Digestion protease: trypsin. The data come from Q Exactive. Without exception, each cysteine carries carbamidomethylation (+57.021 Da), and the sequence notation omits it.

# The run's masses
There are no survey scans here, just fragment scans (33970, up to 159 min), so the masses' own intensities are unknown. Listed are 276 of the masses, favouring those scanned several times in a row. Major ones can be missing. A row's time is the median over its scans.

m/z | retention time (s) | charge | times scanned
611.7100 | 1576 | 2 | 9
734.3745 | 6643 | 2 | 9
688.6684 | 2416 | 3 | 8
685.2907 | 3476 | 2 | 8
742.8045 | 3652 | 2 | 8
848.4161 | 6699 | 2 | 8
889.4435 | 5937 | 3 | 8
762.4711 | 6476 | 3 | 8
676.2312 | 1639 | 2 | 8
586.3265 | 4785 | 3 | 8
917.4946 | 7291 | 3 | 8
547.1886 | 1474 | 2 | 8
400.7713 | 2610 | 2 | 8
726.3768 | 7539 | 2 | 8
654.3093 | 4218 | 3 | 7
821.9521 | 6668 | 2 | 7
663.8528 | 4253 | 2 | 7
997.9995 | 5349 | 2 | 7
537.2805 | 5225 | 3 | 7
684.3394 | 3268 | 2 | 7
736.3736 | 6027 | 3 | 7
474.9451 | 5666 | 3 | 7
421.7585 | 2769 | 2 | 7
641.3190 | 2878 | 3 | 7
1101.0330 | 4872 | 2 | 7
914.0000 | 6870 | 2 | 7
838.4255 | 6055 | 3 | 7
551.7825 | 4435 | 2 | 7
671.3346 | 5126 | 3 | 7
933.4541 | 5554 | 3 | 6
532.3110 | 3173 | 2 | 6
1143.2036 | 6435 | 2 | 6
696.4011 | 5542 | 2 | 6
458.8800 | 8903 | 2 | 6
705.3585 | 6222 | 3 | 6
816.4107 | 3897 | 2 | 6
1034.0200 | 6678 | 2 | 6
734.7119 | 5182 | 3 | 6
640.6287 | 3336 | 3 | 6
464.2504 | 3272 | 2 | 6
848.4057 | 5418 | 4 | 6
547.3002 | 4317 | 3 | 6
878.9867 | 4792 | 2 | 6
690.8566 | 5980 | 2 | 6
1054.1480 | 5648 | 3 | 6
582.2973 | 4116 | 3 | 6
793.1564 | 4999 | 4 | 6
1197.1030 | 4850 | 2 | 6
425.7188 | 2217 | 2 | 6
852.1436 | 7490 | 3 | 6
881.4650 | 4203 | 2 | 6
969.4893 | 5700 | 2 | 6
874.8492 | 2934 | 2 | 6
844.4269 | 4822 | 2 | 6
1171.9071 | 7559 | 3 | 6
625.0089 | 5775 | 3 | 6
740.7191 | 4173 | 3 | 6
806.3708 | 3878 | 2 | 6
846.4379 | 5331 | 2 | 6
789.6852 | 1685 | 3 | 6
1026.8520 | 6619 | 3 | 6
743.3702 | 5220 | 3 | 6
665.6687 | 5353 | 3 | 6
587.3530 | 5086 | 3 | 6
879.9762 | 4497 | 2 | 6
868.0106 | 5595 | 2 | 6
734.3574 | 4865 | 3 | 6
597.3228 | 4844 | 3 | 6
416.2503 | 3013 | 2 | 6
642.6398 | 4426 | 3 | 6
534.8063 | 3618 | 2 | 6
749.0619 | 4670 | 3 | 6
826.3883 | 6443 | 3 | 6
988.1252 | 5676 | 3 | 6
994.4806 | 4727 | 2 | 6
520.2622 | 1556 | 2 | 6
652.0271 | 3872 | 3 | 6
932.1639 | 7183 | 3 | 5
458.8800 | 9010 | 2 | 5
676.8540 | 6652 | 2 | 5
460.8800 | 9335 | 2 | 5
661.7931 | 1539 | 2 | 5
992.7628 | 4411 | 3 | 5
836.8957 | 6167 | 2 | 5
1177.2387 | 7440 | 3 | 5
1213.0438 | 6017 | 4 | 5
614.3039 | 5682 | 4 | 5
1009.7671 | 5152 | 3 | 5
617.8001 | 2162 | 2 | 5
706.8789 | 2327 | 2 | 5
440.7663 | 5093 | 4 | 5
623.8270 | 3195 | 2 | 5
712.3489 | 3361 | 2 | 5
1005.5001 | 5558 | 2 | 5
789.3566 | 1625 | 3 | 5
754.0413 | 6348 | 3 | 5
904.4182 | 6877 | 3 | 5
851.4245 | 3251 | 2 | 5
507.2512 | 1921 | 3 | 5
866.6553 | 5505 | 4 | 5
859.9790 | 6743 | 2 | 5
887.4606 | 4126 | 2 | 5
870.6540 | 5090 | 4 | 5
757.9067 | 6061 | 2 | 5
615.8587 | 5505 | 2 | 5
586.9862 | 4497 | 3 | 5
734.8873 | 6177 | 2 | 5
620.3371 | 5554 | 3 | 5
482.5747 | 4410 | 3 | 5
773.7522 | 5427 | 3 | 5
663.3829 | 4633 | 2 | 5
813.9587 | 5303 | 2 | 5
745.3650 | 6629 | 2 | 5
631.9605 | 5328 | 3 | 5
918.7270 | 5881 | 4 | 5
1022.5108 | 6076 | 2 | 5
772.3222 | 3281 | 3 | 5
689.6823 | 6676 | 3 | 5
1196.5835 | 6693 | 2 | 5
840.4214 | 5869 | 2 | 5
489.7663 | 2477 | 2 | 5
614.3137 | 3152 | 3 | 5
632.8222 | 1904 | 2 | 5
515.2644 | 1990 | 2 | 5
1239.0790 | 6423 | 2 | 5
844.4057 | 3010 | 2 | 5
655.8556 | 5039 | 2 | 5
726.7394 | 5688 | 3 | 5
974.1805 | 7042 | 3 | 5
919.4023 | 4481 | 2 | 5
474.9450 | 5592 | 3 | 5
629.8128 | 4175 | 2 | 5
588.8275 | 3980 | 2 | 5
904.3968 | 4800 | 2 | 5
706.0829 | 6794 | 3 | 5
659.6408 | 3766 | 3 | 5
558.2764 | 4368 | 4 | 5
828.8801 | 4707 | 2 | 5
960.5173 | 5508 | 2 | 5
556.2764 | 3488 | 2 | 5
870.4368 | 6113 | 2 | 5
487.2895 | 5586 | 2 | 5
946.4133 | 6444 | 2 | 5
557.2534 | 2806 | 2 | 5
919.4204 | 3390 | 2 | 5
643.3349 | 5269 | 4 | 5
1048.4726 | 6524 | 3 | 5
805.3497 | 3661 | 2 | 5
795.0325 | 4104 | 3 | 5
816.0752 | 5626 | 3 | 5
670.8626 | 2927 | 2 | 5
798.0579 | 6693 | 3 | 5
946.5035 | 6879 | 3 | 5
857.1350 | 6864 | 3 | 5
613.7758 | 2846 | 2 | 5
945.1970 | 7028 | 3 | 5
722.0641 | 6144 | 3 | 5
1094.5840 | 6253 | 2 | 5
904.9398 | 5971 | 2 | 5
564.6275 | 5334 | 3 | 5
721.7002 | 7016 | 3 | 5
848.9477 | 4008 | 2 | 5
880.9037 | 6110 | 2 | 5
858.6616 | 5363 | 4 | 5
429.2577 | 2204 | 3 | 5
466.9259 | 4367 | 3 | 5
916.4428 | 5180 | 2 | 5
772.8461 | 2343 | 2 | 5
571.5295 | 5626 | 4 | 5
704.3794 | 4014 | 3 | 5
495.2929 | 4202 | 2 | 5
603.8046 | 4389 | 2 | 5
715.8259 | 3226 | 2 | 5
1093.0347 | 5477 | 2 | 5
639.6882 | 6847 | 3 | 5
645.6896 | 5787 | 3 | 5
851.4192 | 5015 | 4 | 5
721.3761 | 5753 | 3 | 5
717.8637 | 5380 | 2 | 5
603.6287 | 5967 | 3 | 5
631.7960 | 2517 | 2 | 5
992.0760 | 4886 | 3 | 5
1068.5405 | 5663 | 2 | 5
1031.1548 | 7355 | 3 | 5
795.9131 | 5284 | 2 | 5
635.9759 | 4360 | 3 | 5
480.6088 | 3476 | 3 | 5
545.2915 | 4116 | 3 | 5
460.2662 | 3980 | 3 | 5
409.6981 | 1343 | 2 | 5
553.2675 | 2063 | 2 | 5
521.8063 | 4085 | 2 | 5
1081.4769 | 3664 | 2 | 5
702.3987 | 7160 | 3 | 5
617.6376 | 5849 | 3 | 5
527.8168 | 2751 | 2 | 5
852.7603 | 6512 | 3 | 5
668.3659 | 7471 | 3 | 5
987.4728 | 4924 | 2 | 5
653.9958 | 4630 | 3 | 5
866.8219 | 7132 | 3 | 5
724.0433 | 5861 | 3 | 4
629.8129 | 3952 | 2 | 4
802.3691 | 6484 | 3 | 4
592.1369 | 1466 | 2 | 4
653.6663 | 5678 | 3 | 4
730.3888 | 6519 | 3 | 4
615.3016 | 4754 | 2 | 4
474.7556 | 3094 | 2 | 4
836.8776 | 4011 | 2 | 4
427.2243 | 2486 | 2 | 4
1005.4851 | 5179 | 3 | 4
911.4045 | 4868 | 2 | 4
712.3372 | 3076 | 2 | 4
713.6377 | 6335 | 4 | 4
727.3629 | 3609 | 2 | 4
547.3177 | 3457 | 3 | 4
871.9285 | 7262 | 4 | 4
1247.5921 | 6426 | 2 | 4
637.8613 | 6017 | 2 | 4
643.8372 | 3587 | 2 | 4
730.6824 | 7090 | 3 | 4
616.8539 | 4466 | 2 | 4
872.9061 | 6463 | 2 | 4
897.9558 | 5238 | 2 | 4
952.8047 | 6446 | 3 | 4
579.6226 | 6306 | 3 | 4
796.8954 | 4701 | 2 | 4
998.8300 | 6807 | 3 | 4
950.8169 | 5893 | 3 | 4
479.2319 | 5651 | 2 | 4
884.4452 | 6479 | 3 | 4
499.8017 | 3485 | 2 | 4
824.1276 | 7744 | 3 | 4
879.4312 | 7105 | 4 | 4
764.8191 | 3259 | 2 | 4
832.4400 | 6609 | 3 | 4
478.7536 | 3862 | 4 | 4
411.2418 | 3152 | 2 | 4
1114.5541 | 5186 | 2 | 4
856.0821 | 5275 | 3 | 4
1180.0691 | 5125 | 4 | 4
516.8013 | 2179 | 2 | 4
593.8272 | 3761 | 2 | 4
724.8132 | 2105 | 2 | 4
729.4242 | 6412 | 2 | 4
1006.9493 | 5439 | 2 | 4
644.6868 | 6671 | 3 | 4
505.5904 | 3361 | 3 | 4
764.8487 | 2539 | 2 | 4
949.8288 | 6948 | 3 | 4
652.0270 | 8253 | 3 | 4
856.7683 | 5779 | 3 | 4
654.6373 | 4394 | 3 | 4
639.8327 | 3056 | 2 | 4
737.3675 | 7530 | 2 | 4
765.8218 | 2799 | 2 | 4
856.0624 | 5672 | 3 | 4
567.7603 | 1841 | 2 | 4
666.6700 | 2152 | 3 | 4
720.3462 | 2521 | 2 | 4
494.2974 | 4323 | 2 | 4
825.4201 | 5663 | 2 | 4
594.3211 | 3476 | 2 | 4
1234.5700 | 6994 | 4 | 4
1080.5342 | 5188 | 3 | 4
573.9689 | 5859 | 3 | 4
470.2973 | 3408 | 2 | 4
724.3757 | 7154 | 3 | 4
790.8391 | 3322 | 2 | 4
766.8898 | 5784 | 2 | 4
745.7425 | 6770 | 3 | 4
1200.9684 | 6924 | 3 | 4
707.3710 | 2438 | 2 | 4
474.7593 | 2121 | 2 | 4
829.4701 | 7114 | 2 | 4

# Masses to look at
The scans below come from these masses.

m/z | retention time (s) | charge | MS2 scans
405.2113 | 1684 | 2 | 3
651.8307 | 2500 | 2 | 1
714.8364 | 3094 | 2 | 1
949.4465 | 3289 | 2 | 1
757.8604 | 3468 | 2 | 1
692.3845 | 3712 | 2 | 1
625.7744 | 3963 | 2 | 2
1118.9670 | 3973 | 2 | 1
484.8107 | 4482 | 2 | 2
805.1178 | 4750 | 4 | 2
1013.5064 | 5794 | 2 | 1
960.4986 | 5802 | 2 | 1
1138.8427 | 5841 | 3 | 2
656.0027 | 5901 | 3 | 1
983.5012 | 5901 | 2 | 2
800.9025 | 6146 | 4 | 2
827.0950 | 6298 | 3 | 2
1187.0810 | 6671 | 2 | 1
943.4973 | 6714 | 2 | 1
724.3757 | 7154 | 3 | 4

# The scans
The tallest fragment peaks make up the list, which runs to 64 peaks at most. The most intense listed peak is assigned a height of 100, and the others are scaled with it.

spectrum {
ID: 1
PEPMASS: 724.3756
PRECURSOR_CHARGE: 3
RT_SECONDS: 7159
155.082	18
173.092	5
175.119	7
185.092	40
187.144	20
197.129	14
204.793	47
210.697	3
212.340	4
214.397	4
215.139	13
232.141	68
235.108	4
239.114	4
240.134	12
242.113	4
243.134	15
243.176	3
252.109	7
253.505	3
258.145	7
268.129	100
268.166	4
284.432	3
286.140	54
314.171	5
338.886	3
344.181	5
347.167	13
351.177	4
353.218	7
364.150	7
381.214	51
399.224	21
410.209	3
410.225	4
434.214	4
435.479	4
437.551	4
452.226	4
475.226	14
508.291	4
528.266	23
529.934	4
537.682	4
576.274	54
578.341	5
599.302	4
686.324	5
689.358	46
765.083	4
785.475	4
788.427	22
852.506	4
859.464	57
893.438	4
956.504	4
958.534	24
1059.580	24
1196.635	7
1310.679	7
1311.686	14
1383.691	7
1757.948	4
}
Ions assigned: {"int. AT-H2O": 155.082, "int. AT": 173.092, "y1": 175.119, "b2": 185.092, "int. TL-CO": 187.144, "int. TL-H2O": 197.129, "int. TL": 215.139, "y2": 232.141, "int. AY": 235.108, "int. HT": 239.114, "int. LE": 243.134, "int. NH": 252.109, "a3": 258.145, "b3-H2O": 268.129, "b3": 286.140, "int. LEA": 314.171, "int. TLE": 344.181, "y3": 347.167, "int. VNH": 351.177, "int. EAY": 364.150, "b4-H2O": 381.214, "b4": 399.224, "int. VNHT": 452.226, "y4": 475.226, "b5": 528.266, "y5": 576.274, "b6": 599.302, "y6": 689.358, "y7": 788.427, "y8": 859.464, "y9": 958.534, "y10": 1059.580, "y11": 1196.635, "y12": 1310.679, "b13": 1383.691}
Assignment: (+42.01)-AATLEAYVNHTVAVITQDGR 0.99

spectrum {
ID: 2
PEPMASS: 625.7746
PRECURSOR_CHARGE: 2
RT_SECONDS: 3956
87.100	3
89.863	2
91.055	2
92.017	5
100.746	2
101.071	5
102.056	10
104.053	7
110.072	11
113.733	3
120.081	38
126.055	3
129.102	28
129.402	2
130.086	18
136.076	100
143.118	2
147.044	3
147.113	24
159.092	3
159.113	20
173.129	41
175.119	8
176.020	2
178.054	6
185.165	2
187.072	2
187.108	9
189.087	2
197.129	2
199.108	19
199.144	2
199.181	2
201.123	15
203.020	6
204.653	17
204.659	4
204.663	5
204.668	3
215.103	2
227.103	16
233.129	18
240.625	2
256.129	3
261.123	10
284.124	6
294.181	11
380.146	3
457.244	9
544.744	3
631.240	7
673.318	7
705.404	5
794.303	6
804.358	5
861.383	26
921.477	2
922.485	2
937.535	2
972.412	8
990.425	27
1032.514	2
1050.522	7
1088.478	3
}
Ions assigned: {"E immonium": 102.056, "M immonium": 104.053, "F immonium": 120.081, "y1-H2O": 129.102, "y1-NH3": 130.086, "Y immonium": 136.076, "y1": 147.113, "int. EG": 187.072, "int. PE-CO": 199.108, "int. PE": 227.103, "a2": 233.129, "b2": 261.123, "int. PEG": 284.124, "y2": 294.181, "int. TDY": 380.146, "y3": 457.244, "int. PEGMTD": 631.240, "y5": 673.318, "b7": 794.303, "y6": 804.358, "y7": 861.383, "y8-H2O": 972.412, "y8": 990.425}
Assignment: YPEGMTDYFK 0.99

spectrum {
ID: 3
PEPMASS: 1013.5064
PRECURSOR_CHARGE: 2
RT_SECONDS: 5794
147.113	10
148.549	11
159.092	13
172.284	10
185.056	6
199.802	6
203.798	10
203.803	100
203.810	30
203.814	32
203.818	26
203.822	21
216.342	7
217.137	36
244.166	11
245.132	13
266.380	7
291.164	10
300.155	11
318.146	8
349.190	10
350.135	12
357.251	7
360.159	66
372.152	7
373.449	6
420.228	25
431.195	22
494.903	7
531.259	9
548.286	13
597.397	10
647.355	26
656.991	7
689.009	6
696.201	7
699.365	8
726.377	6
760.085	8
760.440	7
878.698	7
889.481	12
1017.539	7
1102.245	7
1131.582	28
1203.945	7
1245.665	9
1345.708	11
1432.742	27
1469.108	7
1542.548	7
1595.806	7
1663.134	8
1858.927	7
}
Ions assigned: {"y1": 147.113, "a2": 217.137, "b2": 245.132, "int. LDA": 300.155, "y3": 349.190, "int. DAY": 350.135, "b3": 360.159, "int. NQE": 372.152, "y4": 420.228, "b4": 431.195, "y5-NH3": 531.259, "y5": 548.286, "y7": 760.440, "y8": 889.481, "y9": 1017.539, "y10": 1131.582, "y12": 1345.708, "y13": 1432.742, "y14": 1595.806}
Assignment: MLDAYSTINQEVLQAMAK 0.95

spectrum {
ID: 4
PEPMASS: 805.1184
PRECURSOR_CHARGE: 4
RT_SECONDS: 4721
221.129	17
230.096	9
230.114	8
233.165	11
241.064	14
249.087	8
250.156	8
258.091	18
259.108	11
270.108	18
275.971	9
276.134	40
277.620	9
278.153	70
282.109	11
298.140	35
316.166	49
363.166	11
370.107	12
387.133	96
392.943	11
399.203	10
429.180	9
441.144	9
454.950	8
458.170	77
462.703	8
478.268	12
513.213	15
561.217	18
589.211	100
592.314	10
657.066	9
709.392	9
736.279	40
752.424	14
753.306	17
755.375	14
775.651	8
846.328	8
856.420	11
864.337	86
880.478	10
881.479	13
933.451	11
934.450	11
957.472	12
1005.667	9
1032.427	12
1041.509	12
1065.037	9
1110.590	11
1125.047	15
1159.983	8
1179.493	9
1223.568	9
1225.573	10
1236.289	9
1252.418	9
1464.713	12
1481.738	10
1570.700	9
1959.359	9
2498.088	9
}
Ions assigned: {"a2": 230.096, "b2": 258.091, "y2": 278.153, "int. PEA": 298.140, "b3": 387.133, "b4": 458.170, "y4": 478.268, "y5": 592.314, "y6": 755.375}
Assignment: CPEALFQPSFLGMESAGIHETCYNSIMK 0.90

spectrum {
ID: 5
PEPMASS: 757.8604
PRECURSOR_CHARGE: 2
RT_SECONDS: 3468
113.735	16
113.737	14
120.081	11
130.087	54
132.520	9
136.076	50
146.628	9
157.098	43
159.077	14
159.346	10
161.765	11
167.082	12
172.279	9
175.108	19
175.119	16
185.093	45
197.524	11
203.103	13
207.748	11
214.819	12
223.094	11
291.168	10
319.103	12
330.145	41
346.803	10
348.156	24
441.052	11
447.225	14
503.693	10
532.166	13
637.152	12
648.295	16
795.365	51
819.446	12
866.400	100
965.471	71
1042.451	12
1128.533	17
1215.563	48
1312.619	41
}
Ions assigned: {"F immonium": 120.081, "Y immonium": 136.076, "a2": 175.108, "y1": 175.119, "b2-H2O": 185.093, "b2": 203.103, "int. PSY-H2O": 330.145, "int. PSY": 348.156, "int. PSYV": 447.225, "y5": 648.295, "y6": 795.365, "y7": 866.400, "y8": 965.471, "y9": 1128.533, "y10": 1215.563, "y11": 1312.619}
Assignment: TTPSYVAFTENER 0.99

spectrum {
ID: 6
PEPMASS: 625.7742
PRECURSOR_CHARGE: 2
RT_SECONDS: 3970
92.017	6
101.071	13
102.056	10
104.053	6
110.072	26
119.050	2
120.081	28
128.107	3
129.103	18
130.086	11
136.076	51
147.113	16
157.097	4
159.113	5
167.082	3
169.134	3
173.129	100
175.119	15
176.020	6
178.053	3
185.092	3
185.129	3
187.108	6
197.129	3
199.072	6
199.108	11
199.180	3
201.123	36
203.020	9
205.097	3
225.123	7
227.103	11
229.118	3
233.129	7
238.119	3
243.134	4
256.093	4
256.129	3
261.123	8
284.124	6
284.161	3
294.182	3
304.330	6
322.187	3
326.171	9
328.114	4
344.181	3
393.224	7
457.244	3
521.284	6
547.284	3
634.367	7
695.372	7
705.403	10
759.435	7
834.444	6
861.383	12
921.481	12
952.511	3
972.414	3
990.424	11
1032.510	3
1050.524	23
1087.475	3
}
Same precursor as scan 2 and at about the same time. Shared peaks include that scan's b2, y1, y2, y3, y7 and y8.
Ions assigned: {"E immonium": 102.056, "M immonium": 104.053, "F immonium": 120.081, "y1-H2O": 129.103, "y1-NH3": 130.086, "Y immonium": 136.076, "y1": 147.113, "a2": 233.129, "b2": 261.123, "int. PEG": 284.124, "y2": 294.182, "y3": 457.244, "y7": 861.383, "y8-H2O": 972.414, "y8": 990.424, "y9": 1087.475}
Assignment: YPEGMTDYFK 0.99

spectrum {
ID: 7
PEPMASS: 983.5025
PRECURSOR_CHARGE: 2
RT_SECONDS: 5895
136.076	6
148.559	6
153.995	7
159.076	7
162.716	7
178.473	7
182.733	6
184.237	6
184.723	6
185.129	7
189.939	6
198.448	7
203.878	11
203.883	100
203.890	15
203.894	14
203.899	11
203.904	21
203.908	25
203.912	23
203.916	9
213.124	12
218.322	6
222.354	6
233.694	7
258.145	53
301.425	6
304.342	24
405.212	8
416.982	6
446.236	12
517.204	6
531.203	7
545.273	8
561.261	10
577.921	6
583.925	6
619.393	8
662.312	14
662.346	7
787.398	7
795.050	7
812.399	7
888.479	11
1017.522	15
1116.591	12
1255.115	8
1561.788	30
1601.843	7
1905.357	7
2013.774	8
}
Ions assigned: {"b2": 159.076, "b3": 258.145, "b4": 405.212, "y4": 446.236, "int. PSNFV": 545.273, "y5": 561.261, "y6": 662.312, "y8": 888.479, "y9": 1017.522, "y10": 1116.591, "y14": 1561.788}
Assignment: TGVFPSNFVEIITDNNAK 0.99

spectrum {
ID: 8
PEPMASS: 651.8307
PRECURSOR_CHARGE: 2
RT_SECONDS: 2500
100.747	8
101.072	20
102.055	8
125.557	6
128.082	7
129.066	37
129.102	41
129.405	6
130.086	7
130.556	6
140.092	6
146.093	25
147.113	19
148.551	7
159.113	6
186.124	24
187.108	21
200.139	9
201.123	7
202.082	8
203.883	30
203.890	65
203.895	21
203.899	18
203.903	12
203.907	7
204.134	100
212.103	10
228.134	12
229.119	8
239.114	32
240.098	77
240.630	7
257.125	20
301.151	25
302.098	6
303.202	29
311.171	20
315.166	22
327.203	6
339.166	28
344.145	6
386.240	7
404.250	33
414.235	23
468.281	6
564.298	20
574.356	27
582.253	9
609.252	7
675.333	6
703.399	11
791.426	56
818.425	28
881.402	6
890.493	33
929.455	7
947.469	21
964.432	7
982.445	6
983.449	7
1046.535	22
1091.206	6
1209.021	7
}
Ions assigned: {"a1": 101.072, "E immonium": 102.055, "y1-H2O": 129.102, "y1-NH3": 130.086, "y1": 147.113, "y2-H2O": 186.124, "y2-NH3": 187.108, "int. QV-CO": 200.139, "int. TV": 201.123, "y2": 204.134, "int. QV": 228.134, "int. VE": 229.119, "b2-H2O": 239.114, "b2-NH3": 240.098, "b2": 257.125, "int. DEG": 302.098, "y3": 303.202, "b3-NH3": 339.166, "int. VED": 344.145, "y4-H2O": 386.240, "y4": 404.250, "y6": 574.356, "b5-H2O": 582.253, "y7": 703.399, "y8": 818.425, "b8-H2O": 881.402, "y9-H2O": 929.455, "y9": 947.469, "b9-H2O": 982.445, "b9-H2O iso1": 983.449, "y10": 1046.535}
Assignment: QQVEDEGLTVGK 0.99

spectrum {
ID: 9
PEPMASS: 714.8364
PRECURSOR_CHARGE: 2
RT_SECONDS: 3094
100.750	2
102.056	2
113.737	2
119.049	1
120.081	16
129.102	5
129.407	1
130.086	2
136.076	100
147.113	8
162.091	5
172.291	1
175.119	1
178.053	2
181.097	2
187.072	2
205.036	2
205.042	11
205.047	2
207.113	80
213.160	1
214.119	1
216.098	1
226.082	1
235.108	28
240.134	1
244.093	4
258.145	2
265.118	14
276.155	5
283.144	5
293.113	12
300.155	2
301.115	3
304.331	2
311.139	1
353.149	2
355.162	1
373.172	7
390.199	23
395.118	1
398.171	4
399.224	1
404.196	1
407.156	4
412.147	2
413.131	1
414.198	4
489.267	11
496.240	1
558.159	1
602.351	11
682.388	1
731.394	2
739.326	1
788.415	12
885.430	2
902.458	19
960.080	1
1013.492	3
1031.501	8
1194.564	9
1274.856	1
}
Ions assigned: {"E immonium": 102.056, "F immonium": 120.081, "y1-H2O": 129.102, "y1-NH3": 130.086, "Y immonium": 136.076, "y1": 147.113, "int. GE": 187.072, "a2": 207.113, "int. LV": 213.160, "int. VN": 214.119, "int. EN-CO": 216.098, "int. EN-H2O": 226.082, "b2": 235.108, "int. EN": 244.093, "y2-H2O": 258.145, "int. YE-CO": 265.118, "y2": 276.155, "int. FY-CO": 283.144, "int. YE": 293.113, "int. GEL": 300.155, "int. ENG": 301.115, "int. FY": 311.139, "y3-NH3": 373.172, "y3": 390.199, "b3": 398.171, "int. GELV": 399.224, "int. YEN": 407.156, "int. NGEL": 414.198, "y4": 489.267, "y5": 602.351, "y6": 731.394, "y7": 788.415, "y8-NH3": 885.430, "y8": 902.458, "y9-H2O": 1013.492, "y9": 1031.501, "y10": 1194.564}
Assignment: SFYENGELVNEK 0.99

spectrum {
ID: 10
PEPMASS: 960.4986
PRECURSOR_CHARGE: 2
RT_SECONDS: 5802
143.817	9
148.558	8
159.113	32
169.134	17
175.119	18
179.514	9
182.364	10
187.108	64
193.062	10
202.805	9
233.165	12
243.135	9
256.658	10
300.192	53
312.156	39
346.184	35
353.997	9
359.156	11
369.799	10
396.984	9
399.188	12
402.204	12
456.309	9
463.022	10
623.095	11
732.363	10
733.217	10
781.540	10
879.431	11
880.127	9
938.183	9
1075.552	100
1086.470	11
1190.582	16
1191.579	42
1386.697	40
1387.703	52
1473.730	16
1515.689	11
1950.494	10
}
Ions assigned: {"a2": 159.113, "y1": 175.119, "b2": 187.108, "b3": 300.192, "int. PVD": 312.156, "y3": 346.184, "int. SPVD": 399.188, "y7": 732.363, "y8": 879.431, "y10": 1075.552, "y11": 1190.582, "y13": 1386.697, "y13 iso1": 1387.703, "y14": 1473.730}
Assignment: SVIFSPVDPVFASLDGNR 0.99

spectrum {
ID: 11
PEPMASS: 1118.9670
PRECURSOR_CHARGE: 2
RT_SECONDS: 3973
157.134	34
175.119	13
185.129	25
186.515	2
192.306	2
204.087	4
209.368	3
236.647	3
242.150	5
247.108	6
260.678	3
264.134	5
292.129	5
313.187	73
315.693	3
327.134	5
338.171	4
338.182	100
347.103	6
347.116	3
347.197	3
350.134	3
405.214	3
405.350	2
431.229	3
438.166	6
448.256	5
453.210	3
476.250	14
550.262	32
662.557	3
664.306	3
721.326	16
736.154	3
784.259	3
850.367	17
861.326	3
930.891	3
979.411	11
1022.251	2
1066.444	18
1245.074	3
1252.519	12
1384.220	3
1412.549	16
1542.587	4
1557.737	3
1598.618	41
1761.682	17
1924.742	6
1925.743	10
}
Ions assigned: {"a2": 157.134, "y1": 175.119, "b2": 185.129, "int. IQ": 242.150, "int. QY-CO": 264.134, "int. QY": 292.129, "b3": 313.187, "int. YY": 327.134, "y2": 338.182, "int. GEC": 347.103, "int. CW": 347.116, "int. YGE": 350.134, "int. IQY": 405.214, "a4": 448.256, "y3": 453.210, "b4": 476.250, "y4": 550.262, "y5": 664.306, "y6": 721.326, "y7": 850.367, "y8": 979.411, "y9": 1066.444, "y10": 1252.519, "y11": 1412.549, "y13": 1598.618, "y14": 1761.682, "y15": 1924.742, "y15 iso1": 1925.743}
Assignment: AIQYYGECWSEEGNPDYR 0.99

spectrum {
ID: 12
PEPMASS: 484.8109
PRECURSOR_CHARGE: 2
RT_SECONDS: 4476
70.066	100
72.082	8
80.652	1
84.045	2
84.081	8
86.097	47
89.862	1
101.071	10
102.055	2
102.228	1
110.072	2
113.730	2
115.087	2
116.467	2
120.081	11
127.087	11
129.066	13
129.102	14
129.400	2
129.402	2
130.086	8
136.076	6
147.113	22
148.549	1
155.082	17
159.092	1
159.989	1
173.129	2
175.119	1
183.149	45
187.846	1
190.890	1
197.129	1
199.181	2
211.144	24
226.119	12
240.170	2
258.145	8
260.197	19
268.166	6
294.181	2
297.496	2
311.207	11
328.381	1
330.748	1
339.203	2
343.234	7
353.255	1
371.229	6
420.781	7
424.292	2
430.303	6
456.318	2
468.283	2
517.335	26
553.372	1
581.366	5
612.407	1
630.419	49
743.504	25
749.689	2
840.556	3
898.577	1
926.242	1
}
Ions assigned: {"P immonium": 70.066, "E-H2O immonium": 84.045, "K-NH3 immonium": 84.081, "L/I immonium": 86.097, "a1": 101.071, "E immonium": 102.055, "y1-H2O": 129.102, "y1-NH3": 130.086, "y1": 147.113, "int. PL-CO": 183.149, "int. PL": 211.144, "b2": 226.119, "int. EK": 258.145, "y2": 260.197, "a3": 311.207, "b3": 339.203, "int. IEK": 371.229, "y7^2": 420.781, "y4": 517.335, "int. PLIEK": 581.366, "y5-H2O": 612.407, "y5": 630.419, "y6": 743.504, "y7": 840.556}
Assignment: QPLIEKLK 0.99

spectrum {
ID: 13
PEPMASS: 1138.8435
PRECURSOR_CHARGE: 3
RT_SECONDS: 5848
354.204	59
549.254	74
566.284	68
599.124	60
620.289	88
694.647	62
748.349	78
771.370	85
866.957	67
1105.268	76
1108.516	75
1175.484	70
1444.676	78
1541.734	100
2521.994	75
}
Ions assigned: {"y5": 549.254, "int. PPLEE": 566.284, "y6": 620.289, "y8": 748.349, "y15^2": 771.370, "y14": 1444.676, "y15": 1541.734}
Assignment: LGLSIDDDDEGLGDDDDLPPLEEVEGAADEASK 0.60; alternatively something else 0.40

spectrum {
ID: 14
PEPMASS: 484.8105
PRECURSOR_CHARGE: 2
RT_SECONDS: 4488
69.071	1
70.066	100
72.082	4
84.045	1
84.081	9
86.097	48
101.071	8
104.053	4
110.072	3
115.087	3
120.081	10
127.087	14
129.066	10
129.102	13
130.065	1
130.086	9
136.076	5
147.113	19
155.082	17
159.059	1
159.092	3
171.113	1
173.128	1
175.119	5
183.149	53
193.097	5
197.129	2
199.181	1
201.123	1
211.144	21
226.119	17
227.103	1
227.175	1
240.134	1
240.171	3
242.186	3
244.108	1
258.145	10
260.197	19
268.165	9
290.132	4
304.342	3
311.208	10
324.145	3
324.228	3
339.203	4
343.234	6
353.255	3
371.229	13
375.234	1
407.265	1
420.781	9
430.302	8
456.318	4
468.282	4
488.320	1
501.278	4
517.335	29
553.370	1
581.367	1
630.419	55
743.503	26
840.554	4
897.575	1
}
The same precursor as scan 12 and at about the same time. Recurring here: that scan's b3, y1, y2, y4, y5, y6, y7 and y7^2.
Ions assigned: {"P immonium": 70.066, "E-H2O immonium": 84.045, "K-NH3 immonium": 84.081, "L/I immonium": 86.097, "a1": 101.071, "y1-H2O": 129.102, "y1-NH3": 130.086, "y1": 147.113, "int. PL-CO": 183.149, "int. LI-CO": 199.181, "int. PL": 211.144, "b2": 226.119, "int. LI": 227.175, "int. EK-H2O": 240.134, "y2-H2O": 242.186, "int. EK": 258.145, "y2": 260.197, "a3": 311.208, "int. PLI": 324.228, "b3": 339.203, "int. IEK": 371.229, "y7^2": 420.781, "y4": 517.335, "int. PLIEK": 581.367, "y5": 630.419, "y6": 743.503, "y7": 840.554}
Assignment: QPLIEKLK 0.99

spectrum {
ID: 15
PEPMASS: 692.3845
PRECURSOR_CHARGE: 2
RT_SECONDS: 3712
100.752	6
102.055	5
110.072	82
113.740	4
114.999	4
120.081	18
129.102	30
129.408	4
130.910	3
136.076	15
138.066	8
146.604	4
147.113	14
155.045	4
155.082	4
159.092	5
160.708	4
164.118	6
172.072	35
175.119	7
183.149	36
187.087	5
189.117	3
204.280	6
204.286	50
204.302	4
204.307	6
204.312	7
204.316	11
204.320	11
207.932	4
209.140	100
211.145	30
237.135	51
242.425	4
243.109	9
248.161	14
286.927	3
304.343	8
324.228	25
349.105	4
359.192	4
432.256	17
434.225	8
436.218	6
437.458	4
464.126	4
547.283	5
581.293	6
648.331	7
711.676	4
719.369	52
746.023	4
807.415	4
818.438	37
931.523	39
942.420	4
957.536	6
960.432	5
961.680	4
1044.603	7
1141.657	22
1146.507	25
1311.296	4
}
Ions assigned: {"b2-NH3": 155.045, "b2": 172.072, "y1": 175.119, "b3": 243.109, "int. PIL": 324.228, "y4": 432.256, "b5-NH3": 436.218, "y5": 547.283, "y6": 648.331, "y7": 719.369, "y8": 818.438, "y9": 931.523, "y10": 1044.603, "y11": 1141.657}
Assignment: GNAPILVATDVASR 0.99
Likely co-fragmented peptide: HVWDYTFGETK/2 at m/z 691.82, with y1 147.113, b2 237.135, y2 248.161, y4 434.225, y5 581.293, y8 960.432, y9 1146.507

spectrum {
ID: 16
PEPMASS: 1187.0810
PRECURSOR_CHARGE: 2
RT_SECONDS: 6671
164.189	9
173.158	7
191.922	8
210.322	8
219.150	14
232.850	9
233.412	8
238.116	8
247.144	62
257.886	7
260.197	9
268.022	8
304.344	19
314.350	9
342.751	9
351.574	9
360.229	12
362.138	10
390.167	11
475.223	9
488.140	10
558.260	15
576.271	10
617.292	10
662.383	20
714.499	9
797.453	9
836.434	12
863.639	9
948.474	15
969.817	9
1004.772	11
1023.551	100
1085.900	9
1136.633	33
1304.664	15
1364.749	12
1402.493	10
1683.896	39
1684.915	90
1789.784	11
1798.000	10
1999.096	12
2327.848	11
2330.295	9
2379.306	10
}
Ions assigned: {"a2": 219.150, "b2": 247.144, "y2": 260.197, "b3": 360.229, "int. PEY": 390.167, "int. PEYLN": 617.292, "y6": 797.453, "y8": 1023.551, "y9": 1136.633, "y11": 1364.749}
Assignment: VFIMDNCEDIIPEYLNFIK 0.90
Likely co-fragmented peptide: TITEMLPGILNQLGNDSLSSLR/2 at m/z 1186.63, with b5 576.271, y6 662.383, y9 948.474, y16 1683.896

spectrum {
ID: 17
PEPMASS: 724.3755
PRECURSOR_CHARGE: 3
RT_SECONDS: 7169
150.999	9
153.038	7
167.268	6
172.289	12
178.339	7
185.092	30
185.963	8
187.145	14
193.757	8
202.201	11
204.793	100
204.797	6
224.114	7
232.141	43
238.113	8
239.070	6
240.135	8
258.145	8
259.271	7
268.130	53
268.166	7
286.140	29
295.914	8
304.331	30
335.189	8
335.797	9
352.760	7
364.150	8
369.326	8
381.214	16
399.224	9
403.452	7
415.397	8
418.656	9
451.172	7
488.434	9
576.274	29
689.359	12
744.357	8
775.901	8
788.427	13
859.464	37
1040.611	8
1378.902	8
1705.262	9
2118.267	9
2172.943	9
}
The same precursor as scan 1 and at about the same time. The peaks in common include that scan's b2, b3, b4, y2, y5, y6, y7 and y8.
Ions assigned: {"b2": 185.092, "y2": 232.141, "a3": 258.145, "b3-H2O": 268.130, "b3": 286.140, "int. EAY": 364.150, "b4-H2O": 381.214, "b4": 399.224, "y5": 576.274, "y6": 689.359, "b7-H2O": 744.357, "y7": 788.427, "y8": 859.464}
Assignment: (+42.01)-AATLEAYVNHTVAVITQDGR 0.90

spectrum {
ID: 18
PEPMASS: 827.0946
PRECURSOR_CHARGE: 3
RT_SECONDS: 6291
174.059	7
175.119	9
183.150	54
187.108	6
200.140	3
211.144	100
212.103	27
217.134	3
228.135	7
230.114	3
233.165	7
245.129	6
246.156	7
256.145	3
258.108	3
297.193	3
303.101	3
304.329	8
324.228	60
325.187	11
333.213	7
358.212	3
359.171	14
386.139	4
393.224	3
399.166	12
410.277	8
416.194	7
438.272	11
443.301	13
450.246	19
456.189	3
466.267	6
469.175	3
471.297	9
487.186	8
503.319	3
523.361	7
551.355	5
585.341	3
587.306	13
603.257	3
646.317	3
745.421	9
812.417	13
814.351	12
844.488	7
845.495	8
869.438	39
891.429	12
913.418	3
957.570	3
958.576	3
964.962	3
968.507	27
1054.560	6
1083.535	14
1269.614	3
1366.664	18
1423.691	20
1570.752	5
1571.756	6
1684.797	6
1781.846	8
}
Ions assigned: {"y1": 175.119, "a3": 200.140, "b3": 228.135, "y2": 246.156, "a4": 297.193, "int. IPL": 324.228, "b4": 325.187, "int. IFP": 358.212, "int. FPN": 359.171, "y3": 393.224, "int. PWD": 399.166, "a5": 410.277, "int. PNFG": 416.194, "b5": 438.272, "y4": 450.246, "int. GPWD": 456.189, "int. PLIF": 471.297, "a6": 523.361, "b6": 551.355, "y5": 587.306, "y7": 812.417, "y8": 869.438, "y16^2": 891.429, "y17^2": 964.962, "y9": 968.507, "y10": 1083.535, "y11": 1269.614, "y12": 1366.664, "y13": 1423.691, "y14": 1570.752, "y14 iso1": 1571.756, "y15": 1684.797, "y16": 1781.846}
Assignment: GGIPLIFPNFGPWDVGPQHGFAR 0.99

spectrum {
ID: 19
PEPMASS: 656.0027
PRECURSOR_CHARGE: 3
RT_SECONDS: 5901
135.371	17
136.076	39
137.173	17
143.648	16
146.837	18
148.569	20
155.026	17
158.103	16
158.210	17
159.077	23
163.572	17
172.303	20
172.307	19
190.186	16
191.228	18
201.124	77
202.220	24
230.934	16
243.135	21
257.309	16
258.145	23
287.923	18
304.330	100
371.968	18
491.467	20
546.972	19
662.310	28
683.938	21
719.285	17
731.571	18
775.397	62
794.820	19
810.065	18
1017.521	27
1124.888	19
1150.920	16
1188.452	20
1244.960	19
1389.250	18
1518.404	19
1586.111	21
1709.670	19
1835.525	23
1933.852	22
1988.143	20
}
The same neutral mass as scan 7, in a different charge state and at about the same time. Recurring here: scan 7's b2, b3, y6 and y9.
Ions assigned: {"b2": 159.077, "y2-NH3": 201.124, "b3": 258.145, "y6": 662.310, "y7": 775.397, "y9": 1017.521}
Assignment: TGVFPSNFVEIITDNNAK 0.90

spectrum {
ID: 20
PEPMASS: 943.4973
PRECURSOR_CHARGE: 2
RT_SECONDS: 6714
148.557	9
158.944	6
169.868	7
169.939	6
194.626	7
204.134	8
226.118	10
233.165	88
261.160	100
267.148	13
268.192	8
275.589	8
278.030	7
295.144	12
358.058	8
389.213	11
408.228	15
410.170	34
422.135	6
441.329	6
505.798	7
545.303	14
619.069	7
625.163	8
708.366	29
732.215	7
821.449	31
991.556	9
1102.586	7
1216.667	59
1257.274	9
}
Ions assigned: {"y2": 204.134, "int. PQ": 226.118, "a2": 233.165, "b2": 261.160, "int. FF-CO": 267.148, "int. FF": 295.144, "y4": 389.213, "b3": 408.228, "int. FFD": 410.170, "y6": 545.303, "y7": 708.366, "y8": 821.449, "y10": 991.556, "y11-NH3": 1102.586, "y12": 1216.667}
Assignment: FLFFDPQGILYGVANGK 0.99

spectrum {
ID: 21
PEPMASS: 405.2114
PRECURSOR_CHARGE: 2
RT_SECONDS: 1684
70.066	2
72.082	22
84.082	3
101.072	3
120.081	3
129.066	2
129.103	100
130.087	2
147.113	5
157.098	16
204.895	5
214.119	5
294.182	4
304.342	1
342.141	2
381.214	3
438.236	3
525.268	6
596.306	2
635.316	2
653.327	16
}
Ions assigned: {"V immonium": 72.082, "K-NH3 immonium": 84.082, "int. GA-CO": 101.072, "F immonium": 120.081, "int. GA": 129.066, "a2": 129.103, "y1-NH3": 130.087, "y1": 147.113, "b2": 157.098, "b3": 214.119, "y2": 294.182, "y3": 381.214, "y4": 438.236, "y5": 525.268, "y6": 596.306, "y7-H2O": 635.316, "y7": 653.327}
Assignment: GVGASGSFK 0.99

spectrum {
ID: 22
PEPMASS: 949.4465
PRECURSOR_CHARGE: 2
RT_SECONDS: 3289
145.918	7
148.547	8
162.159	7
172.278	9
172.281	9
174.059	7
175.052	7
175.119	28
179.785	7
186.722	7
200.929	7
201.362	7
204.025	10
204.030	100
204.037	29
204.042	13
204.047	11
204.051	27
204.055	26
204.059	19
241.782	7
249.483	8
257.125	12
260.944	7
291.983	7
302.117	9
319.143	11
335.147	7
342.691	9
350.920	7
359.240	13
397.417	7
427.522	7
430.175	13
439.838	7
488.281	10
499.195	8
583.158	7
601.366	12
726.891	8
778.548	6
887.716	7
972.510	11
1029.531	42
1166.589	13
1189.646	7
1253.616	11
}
Ions assigned: {"b1": 174.059, "y1": 175.119, "b2": 302.117, "y3": 359.240, "b3": 430.175, "y4": 488.281, "b4-H2O": 499.195, "y5": 601.366, "y8": 972.510, "y9": 1029.531, "y10": 1166.589, "y11": 1253.616}
Assignment: (+42.01)-MQQSQSHGQNEIEALR 0.99

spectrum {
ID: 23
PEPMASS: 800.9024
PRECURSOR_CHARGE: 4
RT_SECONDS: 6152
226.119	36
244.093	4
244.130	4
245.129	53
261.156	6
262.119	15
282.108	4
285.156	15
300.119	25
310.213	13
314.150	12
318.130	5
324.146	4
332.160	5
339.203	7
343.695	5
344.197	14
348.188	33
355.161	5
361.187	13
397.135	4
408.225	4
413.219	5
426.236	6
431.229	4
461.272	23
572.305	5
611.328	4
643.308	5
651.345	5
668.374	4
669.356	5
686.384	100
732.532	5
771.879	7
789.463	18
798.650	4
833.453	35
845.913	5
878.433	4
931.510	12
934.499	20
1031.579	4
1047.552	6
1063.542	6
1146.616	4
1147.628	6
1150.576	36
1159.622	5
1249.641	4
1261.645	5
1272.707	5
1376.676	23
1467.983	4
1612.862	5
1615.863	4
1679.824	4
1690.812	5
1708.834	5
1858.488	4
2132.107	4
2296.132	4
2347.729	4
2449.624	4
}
Ions assigned: {"int. PQ": 226.119, "y2-NH3": 244.130, "int. FP": 245.129, "y2": 261.156, "b2": 262.119, "int. DPS-H2O": 282.108, "int. DPS": 300.119, "int. PSF-H2O": 314.150, "int. SET": 318.130, "int. HW": 324.146, "int. PSF": 332.160, "int. PQL": 339.203, "y6^2": 343.695, "int. PFV": 344.197, "y3": 348.188, "b3": 361.187, "y7-H2O^2": 408.225, "int. PQLS": 426.236, "int. PFVS": 431.229, "y4": 461.272, "y5-NH3": 572.305, "b5": 611.328, "y6-H2O": 668.374, "y6-NH3": 669.356, "y6": 686.384, "b13-H2O^2": 771.879, "y7": 833.453, "y8": 934.499, "b8": 1047.552, "y9": 1063.542, "b9": 1146.616, "b9 iso1": 1147.628, "y10": 1150.576, "y11": 1249.641, "b10": 1261.645, "b11": 1376.676, "b14-NH3": 1690.812}
Assignment: FNVLHWHIVDDPSFPFVSETFPQLSNK 0.99

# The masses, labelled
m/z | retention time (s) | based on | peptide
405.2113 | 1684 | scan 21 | GVGASGSFK
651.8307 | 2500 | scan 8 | QQVEDEGLTVGK
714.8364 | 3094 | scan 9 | SFYENGELVNEK
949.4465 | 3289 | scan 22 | (+42.01)-MQQSQSHGQNEIEALR
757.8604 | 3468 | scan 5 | TTPSYVAFTENER
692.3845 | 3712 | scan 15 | GNAPILVATDVASR
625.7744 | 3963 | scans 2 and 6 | YPEGMTDYFK
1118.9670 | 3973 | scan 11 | AIQYYGECWSEEGNPDYR
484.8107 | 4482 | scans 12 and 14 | QPLIEKLK
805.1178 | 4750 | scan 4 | CPEALFQPSFLGMESAGIHETCYNSIMK
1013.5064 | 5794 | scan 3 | MLDAYSTINQEVLQAMAK
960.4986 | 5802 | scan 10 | SVIFSPVDPVFASLDGNR
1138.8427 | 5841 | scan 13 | LGLSIDDDDEGLGDDDDLPPLEEVEGAADEASK (uncertain)
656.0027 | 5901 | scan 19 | TGVFPSNFVEIITDNNAK
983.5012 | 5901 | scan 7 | TGVFPSNFVEIITDNNAK
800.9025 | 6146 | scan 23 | FNVLHWHIVDDPSFPFVSETFPQLSNK
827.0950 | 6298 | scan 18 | GGIPLIFPNFGPWDVGPQHGFAR
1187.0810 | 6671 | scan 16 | VFIMDNCEDIIPEYLNFIK
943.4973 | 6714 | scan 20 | FLFFDPQGILYGVANGK
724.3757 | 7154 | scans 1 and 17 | (+42.01)-AATLEAYVNHTVAVITQDGR